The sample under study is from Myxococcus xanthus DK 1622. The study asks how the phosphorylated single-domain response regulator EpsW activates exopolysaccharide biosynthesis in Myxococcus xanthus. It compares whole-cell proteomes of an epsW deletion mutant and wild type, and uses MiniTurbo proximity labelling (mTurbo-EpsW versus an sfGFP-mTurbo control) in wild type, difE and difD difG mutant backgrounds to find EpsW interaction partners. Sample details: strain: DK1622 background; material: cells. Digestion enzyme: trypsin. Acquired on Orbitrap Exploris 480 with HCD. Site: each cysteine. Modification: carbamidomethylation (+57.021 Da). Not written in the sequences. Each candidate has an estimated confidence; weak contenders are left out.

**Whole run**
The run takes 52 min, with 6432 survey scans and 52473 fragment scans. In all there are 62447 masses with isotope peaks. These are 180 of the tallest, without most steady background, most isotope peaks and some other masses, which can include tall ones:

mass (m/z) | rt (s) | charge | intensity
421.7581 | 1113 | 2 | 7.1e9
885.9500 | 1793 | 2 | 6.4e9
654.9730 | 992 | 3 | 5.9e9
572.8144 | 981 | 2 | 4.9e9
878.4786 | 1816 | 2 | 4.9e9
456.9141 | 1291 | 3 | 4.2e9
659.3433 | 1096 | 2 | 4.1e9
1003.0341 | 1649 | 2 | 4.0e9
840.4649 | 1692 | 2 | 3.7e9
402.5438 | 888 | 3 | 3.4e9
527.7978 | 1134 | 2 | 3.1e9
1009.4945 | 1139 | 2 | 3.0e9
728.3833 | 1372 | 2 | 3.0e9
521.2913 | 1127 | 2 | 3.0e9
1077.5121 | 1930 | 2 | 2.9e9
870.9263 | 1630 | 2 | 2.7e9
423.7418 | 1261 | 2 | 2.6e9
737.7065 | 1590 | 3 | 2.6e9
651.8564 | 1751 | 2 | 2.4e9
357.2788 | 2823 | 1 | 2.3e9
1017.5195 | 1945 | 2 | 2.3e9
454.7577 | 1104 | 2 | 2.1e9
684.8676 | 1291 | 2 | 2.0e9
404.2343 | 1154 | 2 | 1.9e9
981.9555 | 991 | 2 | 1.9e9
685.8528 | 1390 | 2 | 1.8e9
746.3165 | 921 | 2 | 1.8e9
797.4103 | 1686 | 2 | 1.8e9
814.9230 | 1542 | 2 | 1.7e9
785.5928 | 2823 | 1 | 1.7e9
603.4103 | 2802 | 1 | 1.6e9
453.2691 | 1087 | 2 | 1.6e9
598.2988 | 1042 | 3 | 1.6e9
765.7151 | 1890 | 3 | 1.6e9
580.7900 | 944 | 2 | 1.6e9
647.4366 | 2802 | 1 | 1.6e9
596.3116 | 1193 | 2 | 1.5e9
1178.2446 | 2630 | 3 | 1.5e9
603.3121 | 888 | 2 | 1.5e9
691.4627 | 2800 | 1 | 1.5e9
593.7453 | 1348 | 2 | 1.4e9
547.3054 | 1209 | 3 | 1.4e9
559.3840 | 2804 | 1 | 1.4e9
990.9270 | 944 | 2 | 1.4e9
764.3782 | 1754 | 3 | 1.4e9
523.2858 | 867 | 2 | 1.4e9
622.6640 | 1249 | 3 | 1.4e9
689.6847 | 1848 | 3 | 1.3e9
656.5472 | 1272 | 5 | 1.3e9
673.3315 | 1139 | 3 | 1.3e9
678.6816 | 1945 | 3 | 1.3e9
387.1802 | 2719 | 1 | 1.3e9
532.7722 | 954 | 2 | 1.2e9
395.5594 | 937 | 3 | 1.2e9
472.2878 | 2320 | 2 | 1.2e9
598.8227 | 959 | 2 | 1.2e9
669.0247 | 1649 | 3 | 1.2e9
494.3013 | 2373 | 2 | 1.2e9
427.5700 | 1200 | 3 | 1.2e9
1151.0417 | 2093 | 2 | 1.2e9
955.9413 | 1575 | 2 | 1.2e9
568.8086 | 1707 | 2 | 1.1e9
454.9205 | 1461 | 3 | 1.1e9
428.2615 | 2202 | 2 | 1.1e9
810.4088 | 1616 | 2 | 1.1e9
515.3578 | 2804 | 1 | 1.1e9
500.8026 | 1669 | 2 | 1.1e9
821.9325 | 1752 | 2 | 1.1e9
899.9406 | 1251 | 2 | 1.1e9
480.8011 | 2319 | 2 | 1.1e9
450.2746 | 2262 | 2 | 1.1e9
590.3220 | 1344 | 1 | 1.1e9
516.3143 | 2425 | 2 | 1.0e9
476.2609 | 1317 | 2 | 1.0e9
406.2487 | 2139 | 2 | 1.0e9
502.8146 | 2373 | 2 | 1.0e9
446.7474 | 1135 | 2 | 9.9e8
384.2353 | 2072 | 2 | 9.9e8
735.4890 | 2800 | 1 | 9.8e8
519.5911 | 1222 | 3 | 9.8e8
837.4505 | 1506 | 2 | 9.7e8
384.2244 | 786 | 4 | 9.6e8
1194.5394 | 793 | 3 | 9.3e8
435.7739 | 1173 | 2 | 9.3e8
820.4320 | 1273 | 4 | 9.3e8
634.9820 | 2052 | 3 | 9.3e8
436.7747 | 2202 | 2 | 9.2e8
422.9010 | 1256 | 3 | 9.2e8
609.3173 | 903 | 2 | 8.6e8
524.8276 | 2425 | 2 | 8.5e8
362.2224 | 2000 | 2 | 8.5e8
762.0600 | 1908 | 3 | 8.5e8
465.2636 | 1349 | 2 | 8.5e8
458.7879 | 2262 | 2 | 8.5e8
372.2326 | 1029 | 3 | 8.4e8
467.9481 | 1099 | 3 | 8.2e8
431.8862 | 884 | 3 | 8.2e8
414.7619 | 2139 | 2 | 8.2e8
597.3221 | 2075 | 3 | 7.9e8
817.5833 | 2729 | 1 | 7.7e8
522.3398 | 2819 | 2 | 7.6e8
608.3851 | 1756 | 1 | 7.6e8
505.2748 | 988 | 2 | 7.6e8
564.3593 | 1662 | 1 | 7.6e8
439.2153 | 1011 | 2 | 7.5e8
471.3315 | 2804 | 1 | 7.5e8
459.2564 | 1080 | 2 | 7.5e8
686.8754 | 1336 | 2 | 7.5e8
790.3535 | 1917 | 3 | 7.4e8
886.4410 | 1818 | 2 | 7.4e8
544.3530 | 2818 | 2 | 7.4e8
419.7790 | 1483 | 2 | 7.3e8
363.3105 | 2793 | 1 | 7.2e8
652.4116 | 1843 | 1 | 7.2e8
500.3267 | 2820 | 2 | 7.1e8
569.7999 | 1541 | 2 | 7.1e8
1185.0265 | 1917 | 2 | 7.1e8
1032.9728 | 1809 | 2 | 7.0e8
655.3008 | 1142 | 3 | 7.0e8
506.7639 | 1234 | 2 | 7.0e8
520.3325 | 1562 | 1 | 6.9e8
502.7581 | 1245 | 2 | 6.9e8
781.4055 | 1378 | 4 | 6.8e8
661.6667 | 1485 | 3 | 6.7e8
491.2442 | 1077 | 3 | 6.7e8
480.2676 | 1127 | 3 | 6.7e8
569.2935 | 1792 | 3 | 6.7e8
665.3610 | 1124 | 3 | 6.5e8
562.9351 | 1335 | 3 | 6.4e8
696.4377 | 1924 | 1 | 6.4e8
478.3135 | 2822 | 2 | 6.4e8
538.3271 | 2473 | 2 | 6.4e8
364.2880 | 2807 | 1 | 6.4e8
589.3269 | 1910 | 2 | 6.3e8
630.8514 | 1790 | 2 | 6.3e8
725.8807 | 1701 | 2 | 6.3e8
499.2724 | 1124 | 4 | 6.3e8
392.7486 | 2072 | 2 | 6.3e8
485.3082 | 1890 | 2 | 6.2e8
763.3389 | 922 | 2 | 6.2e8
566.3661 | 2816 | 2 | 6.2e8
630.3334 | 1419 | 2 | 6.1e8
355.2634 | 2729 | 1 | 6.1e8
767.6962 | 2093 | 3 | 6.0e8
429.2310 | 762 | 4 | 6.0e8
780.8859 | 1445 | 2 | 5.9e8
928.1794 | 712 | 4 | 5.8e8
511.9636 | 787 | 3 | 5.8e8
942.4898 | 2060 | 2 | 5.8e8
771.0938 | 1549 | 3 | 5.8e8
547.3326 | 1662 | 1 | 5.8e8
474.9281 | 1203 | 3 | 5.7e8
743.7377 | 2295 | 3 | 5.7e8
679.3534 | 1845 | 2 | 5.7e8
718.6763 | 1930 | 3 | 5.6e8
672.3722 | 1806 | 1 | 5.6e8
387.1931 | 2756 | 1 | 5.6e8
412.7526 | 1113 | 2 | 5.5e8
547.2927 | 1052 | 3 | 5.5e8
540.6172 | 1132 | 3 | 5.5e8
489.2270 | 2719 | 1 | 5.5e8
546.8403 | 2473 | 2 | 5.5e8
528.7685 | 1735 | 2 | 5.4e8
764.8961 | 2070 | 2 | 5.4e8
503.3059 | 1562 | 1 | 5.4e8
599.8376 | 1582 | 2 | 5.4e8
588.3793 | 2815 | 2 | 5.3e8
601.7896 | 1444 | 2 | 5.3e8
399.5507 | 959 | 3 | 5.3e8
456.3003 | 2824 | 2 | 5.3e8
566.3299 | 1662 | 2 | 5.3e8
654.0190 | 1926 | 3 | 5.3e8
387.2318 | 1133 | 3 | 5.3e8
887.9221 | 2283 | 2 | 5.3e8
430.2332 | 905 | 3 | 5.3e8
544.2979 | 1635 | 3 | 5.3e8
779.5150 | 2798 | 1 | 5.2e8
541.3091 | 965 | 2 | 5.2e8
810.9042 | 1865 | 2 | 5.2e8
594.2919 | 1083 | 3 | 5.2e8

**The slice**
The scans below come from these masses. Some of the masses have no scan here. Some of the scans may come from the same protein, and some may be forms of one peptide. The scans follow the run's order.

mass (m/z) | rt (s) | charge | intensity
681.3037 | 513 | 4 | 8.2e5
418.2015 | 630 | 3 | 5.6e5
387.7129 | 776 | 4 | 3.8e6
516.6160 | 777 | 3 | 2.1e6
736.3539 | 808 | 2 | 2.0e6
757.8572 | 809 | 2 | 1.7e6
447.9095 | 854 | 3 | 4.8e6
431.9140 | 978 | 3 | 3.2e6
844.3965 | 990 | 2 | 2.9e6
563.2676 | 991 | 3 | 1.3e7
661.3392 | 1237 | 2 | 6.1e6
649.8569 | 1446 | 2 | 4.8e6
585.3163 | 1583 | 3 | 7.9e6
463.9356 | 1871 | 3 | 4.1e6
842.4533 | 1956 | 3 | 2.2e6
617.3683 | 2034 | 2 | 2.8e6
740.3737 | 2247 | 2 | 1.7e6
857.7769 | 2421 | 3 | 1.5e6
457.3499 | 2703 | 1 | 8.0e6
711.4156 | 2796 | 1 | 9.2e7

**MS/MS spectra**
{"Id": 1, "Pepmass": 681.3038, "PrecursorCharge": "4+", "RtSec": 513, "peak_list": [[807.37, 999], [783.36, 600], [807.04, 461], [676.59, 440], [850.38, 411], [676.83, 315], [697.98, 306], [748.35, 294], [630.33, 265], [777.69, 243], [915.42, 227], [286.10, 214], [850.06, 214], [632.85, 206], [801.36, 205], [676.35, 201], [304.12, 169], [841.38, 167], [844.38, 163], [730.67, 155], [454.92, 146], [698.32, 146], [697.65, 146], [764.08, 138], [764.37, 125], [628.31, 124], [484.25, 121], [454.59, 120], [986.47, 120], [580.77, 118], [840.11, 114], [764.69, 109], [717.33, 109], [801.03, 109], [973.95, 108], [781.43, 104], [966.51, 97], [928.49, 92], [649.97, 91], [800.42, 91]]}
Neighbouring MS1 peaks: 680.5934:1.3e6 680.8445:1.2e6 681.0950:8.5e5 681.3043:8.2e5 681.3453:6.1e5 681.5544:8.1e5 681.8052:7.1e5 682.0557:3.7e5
Assignments: 484.25 [y4], 628.31 [y6 +GS], 915.42 [y9 +SAE], 986.47 [y10 +A], 748.35 [y15^2+], 841.38 [y17^2+ +GE], 973.95 [y19^2+ +HQ], 697.65 [y21^3+ +GS], 730.67 [y22^3+ +V], 764.37 [y23^3+ +T], 783.36 [y24^3+ +G], 807.04 [y25^3+ +A], 850.06 [y26^3+ +E], 304.12 [b3 +SSE], 286.10 [b3-18], 850.38 [y26^3+ 13C]
Possible sequences:
1. SSEAGTVGSHQGEPSSTHASAEGSPPDR: 0.90

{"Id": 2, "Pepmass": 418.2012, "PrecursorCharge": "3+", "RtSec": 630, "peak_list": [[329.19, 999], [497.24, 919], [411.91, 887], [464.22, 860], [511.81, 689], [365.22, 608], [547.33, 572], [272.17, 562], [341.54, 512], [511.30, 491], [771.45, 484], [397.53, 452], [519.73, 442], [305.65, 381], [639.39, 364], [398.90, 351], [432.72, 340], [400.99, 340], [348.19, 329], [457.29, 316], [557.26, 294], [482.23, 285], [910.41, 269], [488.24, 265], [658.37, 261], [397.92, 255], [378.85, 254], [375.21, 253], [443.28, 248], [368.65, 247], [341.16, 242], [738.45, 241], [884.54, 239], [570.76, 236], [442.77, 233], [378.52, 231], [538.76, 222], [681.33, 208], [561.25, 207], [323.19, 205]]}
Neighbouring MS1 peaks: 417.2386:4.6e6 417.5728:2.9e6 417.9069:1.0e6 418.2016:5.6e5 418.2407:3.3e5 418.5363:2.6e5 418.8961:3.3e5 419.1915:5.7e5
Assignments: none made
Possible sequences: unassigned

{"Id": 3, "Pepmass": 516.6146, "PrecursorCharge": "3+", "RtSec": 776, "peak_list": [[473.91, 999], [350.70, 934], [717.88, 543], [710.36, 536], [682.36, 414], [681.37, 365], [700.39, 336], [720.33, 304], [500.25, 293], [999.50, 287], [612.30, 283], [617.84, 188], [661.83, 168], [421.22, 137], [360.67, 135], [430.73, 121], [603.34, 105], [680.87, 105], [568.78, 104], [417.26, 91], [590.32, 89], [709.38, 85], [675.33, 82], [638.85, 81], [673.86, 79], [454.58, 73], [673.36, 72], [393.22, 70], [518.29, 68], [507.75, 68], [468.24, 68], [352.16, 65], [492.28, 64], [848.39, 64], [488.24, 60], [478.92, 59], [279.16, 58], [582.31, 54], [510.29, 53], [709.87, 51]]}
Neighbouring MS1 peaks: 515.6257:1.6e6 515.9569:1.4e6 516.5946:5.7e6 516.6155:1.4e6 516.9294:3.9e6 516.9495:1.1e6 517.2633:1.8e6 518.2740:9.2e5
Assignments: 279.16 [y4^2+], 518.29 [y8^2+], 582.31 [y9^2+ +Q], 617.84 [y10^2+ +A], 682.36 [y11^2+ +E], 717.88 [y12^2+ +A], 478.92 [y12^3+], 673.36 [y11-18^2+], 673.86 [y11-18^2+ 13C]
Possible sequences:
1. IAEAQHLVEPERR: 0.99
Likely co-fragmented peptide: GAPVSHPSDPWNKR [z=3] - 417.26 [y3], 603.34 [y4], 700.39 [y5], 848.39 [b9], 999.50 [y8]

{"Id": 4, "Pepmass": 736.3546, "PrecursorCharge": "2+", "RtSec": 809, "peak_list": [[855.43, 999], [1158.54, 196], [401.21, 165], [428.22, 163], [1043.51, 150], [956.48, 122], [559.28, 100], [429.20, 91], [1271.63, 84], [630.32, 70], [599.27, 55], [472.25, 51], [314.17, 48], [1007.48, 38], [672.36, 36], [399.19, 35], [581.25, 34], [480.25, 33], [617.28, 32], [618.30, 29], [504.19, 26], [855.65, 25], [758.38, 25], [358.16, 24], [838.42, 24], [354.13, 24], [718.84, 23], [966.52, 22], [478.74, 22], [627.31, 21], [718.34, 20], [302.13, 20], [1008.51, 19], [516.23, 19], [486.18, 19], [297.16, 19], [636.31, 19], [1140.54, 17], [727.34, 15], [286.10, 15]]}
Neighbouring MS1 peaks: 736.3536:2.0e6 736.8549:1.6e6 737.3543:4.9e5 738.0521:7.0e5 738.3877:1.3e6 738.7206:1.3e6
Assignments: 401.21 [y3 +PER], 472.25 [y4 +A], 559.28 [y5 +S], 630.32 [y6 +A], 758.38 [y7 +Q], 855.43 [y8 +P], 428.22 [y8^2+], 956.48 [y9 +T], 478.74 [y9^2+], 1043.51 [y10 +S], 1158.54 [y11 +D], 1271.63 [y12 +L], 636.31 [y12^2+], 314.17 [b3 +AEL], 429.20 [b4 +D], 516.23 [b5 +S], 617.28 [b6 +T], 838.42 [y8-17], 1140.54 [y11-18], 627.31 [y12-18^2+], 599.27 [b6-18], 727.34 [p-18^2+], 297.16 [internal-PQA], 358.16 [internal-ELD]
Possible sequences:
1. AELDSTPQASAPER: 0.99

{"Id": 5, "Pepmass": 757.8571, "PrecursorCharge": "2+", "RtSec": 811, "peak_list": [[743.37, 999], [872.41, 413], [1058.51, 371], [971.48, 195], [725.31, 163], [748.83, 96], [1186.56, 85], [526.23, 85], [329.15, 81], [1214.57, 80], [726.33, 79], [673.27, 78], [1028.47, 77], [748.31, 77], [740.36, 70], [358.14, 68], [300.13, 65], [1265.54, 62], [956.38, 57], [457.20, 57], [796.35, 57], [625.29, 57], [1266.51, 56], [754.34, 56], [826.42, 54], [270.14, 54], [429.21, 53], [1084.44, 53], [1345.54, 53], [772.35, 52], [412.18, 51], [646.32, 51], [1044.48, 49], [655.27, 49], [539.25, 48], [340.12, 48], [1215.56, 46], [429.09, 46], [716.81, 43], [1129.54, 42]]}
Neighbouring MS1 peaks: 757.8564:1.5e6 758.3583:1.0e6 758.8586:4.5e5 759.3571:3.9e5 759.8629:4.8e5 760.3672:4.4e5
Assignments: 646.32 [y6], 743.37 [y7 +P], 872.41 [y8 +E], 971.48 [y9 +V], 1058.51 [y10 +S], 1129.54 [y11 +A], 1186.56 [y12 +G], 329.15 [b4], 457.20 [b6 +GA], 772.35 [b9 +SVE], 526.23 [b7-18], 625.29 [b8-18], 754.34 [b9-18], 270.14 [internal-PAT]
Possible sequences:
1. VGGDGASVEPPATSDR: 0.90

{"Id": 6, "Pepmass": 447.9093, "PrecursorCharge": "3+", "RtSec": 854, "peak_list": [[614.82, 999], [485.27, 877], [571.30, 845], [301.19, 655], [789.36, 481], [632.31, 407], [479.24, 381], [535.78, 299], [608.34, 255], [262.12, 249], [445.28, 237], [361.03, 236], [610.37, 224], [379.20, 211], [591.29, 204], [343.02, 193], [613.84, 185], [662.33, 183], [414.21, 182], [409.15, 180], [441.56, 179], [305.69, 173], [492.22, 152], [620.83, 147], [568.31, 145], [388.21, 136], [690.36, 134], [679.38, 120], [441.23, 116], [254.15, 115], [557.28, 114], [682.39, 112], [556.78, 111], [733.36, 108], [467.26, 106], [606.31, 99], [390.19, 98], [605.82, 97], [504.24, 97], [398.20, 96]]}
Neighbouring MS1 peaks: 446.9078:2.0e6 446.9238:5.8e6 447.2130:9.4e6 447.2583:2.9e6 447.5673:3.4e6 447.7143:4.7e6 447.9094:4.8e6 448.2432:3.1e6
Assignments: 379.20 [y6^2+], 479.24 [y8^2+ +AE], 535.78 [y9^2+ +L], 571.30 [y10^2+ +A], 614.82 [y11^2+ +S], 605.82 [y11-18^2+], 606.31 [y11-17^2+], 254.15 [b3-18]
Possible sequences:
1. LSALAEPEREAR: 0.90

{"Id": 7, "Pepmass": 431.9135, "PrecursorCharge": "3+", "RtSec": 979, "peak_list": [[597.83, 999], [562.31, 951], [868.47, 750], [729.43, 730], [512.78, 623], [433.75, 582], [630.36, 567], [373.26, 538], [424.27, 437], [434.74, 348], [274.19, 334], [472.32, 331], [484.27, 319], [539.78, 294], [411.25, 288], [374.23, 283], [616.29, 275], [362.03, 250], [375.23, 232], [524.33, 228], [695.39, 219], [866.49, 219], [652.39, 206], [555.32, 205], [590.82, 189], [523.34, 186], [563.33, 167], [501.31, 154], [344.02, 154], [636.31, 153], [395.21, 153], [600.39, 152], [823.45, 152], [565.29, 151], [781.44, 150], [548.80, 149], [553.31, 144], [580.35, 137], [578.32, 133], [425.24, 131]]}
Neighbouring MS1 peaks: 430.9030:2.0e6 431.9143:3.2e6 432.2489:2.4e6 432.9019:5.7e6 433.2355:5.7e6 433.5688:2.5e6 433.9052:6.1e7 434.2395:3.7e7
Assignments: 274.19 [y2 +VR], 501.31 [y4 +VQ], 630.36 [y5 +E], 729.43 [y6 +V], 866.49 [y7 +H], 433.75 [y7^2+], 484.27 [y8^2+ +T], 512.78 [y9^2+ +G], 562.31 [y10^2+ +V], 597.83 [y11^2+ +A], 553.31 [y10-18^2+], 395.21 [internal-VGTH]
Possible sequences:
1. VAVGTHVEVQVR: 0.98
Likely co-fragmented peptide: RPAVVGDQVVVR [z=3] - 373.26 [y3], 424.27 [b4], 472.32 [y4], 523.34 [b5], 580.35 [b6], 600.39 [y5], 695.39 [b7], 823.45 [b8]

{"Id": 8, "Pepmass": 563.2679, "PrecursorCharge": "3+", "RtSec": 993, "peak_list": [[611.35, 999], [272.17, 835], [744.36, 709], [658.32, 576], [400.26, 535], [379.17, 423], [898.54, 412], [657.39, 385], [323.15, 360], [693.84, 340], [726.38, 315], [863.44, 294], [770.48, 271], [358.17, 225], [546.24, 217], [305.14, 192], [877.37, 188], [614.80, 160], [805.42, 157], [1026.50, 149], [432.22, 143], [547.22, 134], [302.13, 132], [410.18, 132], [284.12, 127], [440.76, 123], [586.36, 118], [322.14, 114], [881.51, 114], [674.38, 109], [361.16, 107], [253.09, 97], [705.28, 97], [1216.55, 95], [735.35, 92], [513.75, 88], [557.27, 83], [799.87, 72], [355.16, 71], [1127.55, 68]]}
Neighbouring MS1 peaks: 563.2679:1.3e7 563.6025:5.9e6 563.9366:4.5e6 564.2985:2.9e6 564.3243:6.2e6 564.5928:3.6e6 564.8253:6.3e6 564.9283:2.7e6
Assignments: 272.17 [y2 +PR], 611.35 [y5 +PLE], 726.38 [y6 +D], 863.44 [y7 +H], 432.22 [y7^2+], 1026.50 [y8 +Y], 513.75 [y8^2+], 1127.55 [y9 +T], 614.80 [y10^2+ +T], 658.32 [y11^2+ +S], 693.84 [y12^2+ +A], 744.36 [y13^2+ +T], 302.13 [b3 +AET], 735.35 [y13-18^2+], 799.87 [y14-18^2+], 284.12 [b3-18], 355.16 [b4-18], 557.27 [p-18^3+], 253.09 [internal-HD]
Possible sequences:
1. AETASTTYHDPLEPR: 0.99

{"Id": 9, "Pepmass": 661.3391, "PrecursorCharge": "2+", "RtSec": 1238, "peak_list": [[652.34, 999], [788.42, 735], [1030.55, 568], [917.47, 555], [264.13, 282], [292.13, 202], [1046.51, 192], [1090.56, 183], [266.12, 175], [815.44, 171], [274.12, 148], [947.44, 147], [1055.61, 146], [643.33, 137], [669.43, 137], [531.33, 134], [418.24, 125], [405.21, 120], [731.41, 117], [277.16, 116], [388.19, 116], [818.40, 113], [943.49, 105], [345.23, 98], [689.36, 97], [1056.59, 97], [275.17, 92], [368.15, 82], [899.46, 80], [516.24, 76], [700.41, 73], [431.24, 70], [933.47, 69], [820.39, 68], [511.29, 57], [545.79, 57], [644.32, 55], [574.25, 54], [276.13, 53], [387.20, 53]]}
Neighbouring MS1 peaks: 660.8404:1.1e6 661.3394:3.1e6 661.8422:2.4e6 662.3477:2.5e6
Assignments: 418.24 [y4], 531.33 [y5 +L], 731.41 [y7 +AE], 788.42 [y8 +G], 917.47 [y9 +E], 1030.55 [y10 +L], 292.13 [b2 +QY], 405.21 [b3 +L], 643.33 [y6-17], 899.46 [y9-18], 274.12 [b2-18], 387.20 [b3-18], 388.19 [b3-17], 516.24 [b4-18], 574.25 [b5-17], 264.13 [a2], 652.34 [p-18^2+], 277.16 [internal-YL]
Possible sequences:
1. QYLEGAELTAAR: 0.99

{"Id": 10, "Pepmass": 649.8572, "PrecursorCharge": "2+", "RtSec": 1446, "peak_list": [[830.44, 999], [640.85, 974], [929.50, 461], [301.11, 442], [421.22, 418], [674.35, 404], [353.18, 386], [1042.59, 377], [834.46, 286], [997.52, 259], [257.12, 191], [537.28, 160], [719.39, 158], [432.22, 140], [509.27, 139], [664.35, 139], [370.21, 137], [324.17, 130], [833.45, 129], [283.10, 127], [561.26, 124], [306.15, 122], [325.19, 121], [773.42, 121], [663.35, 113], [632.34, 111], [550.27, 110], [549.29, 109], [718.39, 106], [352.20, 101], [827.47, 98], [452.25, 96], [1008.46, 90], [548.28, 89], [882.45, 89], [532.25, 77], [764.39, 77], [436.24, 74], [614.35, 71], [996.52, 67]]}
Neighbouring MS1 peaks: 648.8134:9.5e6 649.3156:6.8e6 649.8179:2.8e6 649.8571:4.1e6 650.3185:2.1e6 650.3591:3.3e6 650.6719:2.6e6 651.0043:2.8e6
Assignments: 432.22 [y4], 561.26 [y5 +E], 674.35 [y6 +L], 773.42 [y7 +V], 830.44 [y8 +G], 929.50 [y9 +V], 1042.59 [y10 +L], 257.12 [b2 +QQ], 370.21 [b3 +L], 352.20 [b3-18], 353.18 [b3-17], 452.25 [b4-17], 509.27 [b5-17], 640.85 [p-18^2+]
Possible sequences:
1. QQLVGVLEGEAR: 0.99

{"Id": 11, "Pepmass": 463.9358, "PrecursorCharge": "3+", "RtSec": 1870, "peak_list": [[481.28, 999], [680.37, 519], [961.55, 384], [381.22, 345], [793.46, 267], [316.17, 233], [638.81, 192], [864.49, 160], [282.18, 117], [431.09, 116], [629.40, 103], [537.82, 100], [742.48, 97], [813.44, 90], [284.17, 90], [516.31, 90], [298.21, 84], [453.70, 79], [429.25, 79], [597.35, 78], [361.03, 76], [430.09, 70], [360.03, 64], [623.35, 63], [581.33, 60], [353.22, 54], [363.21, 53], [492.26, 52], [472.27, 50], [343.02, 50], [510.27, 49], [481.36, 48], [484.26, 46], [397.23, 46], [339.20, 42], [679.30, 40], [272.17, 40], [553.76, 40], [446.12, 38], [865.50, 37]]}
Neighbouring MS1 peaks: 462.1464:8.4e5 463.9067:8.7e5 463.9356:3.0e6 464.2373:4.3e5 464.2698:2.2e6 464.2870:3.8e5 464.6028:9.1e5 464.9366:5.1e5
Assignments: 284.17 [y2 +HK], 381.22 [y3 +P], 510.27 [y4 +E], 623.35 [y5 +L], 680.37 [y6 +G], 793.46 [y7 +L], 397.23 [y7^2+], 864.49 [y8 +A], 961.55 [y9 +P], 481.28 [y9^2+], 537.82 [y10^2+ +L], 316.17 [b3 +MLA], 429.25 [b4 +L], 597.35 [b6 +PA], 363.21 [y3-18], 492.26 [y4-18], 472.27 [y9-18^2+], 282.18 [internal-ALP], 298.21 [internal-LAL], 339.20 [internal-PALG], 353.22 [internal-ALPA], 581.33 [internal-PALGLE]
Possible sequences:
1. MLALPALGLEPHK: 0.99

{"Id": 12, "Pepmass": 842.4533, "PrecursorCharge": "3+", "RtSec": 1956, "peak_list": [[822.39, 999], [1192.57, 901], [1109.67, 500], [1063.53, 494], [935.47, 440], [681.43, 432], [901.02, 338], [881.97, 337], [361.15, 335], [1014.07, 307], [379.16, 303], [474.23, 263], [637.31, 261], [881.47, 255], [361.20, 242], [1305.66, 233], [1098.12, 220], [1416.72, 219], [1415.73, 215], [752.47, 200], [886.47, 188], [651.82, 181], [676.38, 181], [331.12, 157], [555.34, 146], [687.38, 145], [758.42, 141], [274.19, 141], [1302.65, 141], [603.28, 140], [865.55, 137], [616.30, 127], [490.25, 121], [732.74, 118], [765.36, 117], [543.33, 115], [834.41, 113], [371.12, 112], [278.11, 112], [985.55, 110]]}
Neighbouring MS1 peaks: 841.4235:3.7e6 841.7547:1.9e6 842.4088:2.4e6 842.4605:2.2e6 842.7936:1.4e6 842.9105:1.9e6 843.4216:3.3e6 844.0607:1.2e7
Assignments: 543.33 [y5], 901.02 [y16^2+], 1014.07 [y18^2+ +PE], 1098.12 [y20^2+ +PA], 331.12 [b3 +SNE]
Possible sequences:
1. SNEPAPEPLINVELLQTHPASLR: 0.60
Likely co-fragmented peptide: EVANADWVLDAAGTQVQAGDAVVAR [z=3] - 687.38 [y7], 758.42 [y8], 886.47 [y9], 985.55 [y10]

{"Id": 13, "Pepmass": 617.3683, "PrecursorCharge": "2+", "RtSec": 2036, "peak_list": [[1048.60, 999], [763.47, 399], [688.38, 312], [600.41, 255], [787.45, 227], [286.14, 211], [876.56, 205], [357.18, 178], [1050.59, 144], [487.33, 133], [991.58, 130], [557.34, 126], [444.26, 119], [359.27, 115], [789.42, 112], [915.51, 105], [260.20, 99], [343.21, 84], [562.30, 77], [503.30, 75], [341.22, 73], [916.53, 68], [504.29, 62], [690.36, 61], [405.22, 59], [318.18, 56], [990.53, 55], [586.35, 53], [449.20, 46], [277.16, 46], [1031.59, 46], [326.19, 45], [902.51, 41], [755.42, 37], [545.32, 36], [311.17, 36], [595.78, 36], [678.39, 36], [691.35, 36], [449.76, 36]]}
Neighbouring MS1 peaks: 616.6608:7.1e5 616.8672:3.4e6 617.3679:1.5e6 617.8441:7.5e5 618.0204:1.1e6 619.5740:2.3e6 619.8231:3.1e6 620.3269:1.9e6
Assignments: 260.20 [y2 +LK], 359.27 [y3 +V], 487.33 [y4 +Q], 600.41 [y5 +L], 763.47 [y6 +Y], 876.56 [y7 +L], 991.58 [y8 +D], 1048.60 [y9 +G], 357.18 [b4], 1031.59 [y9-17], 277.16 [internal-LY], 286.14 [internal-LGD], 405.22 [internal-YLQ], 449.20 [internal-GDLY], 504.29 [internal-YLQV]
Possible sequences:
1. ALGDLYLQVLK picked at isotope +1: 0.99

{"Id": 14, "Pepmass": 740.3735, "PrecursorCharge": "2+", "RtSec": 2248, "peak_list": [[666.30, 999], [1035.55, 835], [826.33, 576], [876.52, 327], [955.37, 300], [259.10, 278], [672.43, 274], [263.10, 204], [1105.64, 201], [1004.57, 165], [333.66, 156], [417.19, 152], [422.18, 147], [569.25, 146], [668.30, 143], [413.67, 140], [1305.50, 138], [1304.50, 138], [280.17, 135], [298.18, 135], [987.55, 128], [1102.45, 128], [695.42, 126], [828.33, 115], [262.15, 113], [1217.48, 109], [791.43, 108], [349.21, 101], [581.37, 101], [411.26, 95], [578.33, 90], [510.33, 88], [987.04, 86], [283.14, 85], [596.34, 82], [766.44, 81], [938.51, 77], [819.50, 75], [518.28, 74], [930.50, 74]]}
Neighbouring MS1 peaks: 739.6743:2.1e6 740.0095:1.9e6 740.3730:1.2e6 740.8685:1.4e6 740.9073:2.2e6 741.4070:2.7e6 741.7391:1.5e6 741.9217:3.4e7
Assignments: 791.43 [y7], 938.51 [y8 +F], 1035.55 [y9 +P], 518.28 [y9^2+], 259.10 [b3 +SGN]
Possible sequences:
1. SGNWPFALEMLSK: 0.90
Likely co-fragmented peptide: NAPVTIVAFSDFECPFCSR [z=3] - 262.15 [y2], 283.14 [b3], 422.18 [y3], 569.25 [y4], 596.34 [b6], 666.30 [y5], 766.44 [b8], 826.33 [y6], 955.37 [y7], 1102.45 [y8], 1304.50 [y10]

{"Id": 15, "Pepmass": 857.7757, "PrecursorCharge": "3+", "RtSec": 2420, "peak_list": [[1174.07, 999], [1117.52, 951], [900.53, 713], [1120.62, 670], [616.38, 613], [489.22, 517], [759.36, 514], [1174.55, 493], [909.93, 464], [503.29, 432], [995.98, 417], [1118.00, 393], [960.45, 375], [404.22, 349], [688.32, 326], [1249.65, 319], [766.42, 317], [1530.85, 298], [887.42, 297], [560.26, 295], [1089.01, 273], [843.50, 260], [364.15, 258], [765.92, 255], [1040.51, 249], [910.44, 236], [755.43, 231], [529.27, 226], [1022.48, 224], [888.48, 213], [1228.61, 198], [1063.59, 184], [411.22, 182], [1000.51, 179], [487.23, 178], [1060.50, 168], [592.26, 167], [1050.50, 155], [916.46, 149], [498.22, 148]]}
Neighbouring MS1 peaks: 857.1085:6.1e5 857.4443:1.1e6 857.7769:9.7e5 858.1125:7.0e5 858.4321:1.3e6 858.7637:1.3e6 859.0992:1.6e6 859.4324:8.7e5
Assignments: 404.22 [y3 +QTR], 503.29 [y4 +V], 616.38 [y5 +L], 843.50 [y7 +NL], 900.53 [y8 +G], 1063.59 [y9 +Y], 1120.62 [y10 +G], 1249.65 [y11 +E], 1530.85 [y14 +PAL], 765.92 [y14^2+], 364.15 [b3 +AYE], 592.26 [b5 +LD], 1040.51 [b9], 1022.48 [b9-18], 411.22 [internal-PALE], 766.42 [y14^2+ 13C]
Possible sequences:
1. AYELDATYLPALEGYGNLLVQTR picked at isotope +1: 0.99

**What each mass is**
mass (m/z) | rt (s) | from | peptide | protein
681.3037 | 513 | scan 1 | SSEAGTVGSHQGEPSSTHASAEGSPPDR | histidine kinase (Q1CWA4)
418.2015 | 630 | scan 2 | unknown | -
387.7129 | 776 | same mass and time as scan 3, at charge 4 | IAEAQHLVEPERR | agmK
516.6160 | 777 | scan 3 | IAEAQHLVEPERR | agmK
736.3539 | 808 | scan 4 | AELDSTPQASAPER | histidine kinase (Q1CWA4)
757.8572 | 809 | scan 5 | VGGDGASVEPPATSDR | histidine kinase (Q1CWA4)
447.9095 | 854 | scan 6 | LSALAEPEREAR | -
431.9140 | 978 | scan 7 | VAVGTHVEVQVR | agmK
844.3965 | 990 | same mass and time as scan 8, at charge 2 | AETASTTYHDPLEPR | Oxidoredutase membrane subunit, NrfD family (Q1CZF8)
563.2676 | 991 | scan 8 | AETASTTYHDPLEPR | Oxidoredutase membrane subunit, NrfD family (Q1CZF8)
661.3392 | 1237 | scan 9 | QYLEGAELTAAR | agmK
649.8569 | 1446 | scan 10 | QQLVGVLEGEAR | agmK
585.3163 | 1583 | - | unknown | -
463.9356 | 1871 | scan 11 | MLALPALGLEPHK | agmK
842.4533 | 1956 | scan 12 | SNEPAPEPLINVELLQTHPASLR (uncertain) | agmK, if the peptide is right
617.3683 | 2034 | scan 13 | ALGDLYLQVLK picked at isotope +1 | agmK
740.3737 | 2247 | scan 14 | SGNWPFALEMLSK | agmK
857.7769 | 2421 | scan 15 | AYELDATYLPALEGYGNLLVQTR picked at isotope +1 | agmK
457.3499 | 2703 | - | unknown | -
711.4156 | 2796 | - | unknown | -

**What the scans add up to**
- Scans 1, 4 and 5: 3 peptides of histidine kinase (MXAN_7206, Q1CWA4). These scans cover residues 1081-1096, 1143-1156 and 1206-1233 of its 1379 residues.
- Scans 3, 7, 9, 10, 11, 13, 14 and 15: 8 peptides of Adventurous gliding motility protein AgmK (agmK, Q1D2V1). These scans cover residues 2933-2945, 3137-3159, 3243-3254, 3316-3328, 3411-3421, 3706-3718, 3750-3761 and 3810-3821 of its 3822 residues. Scan 12 may belong here too.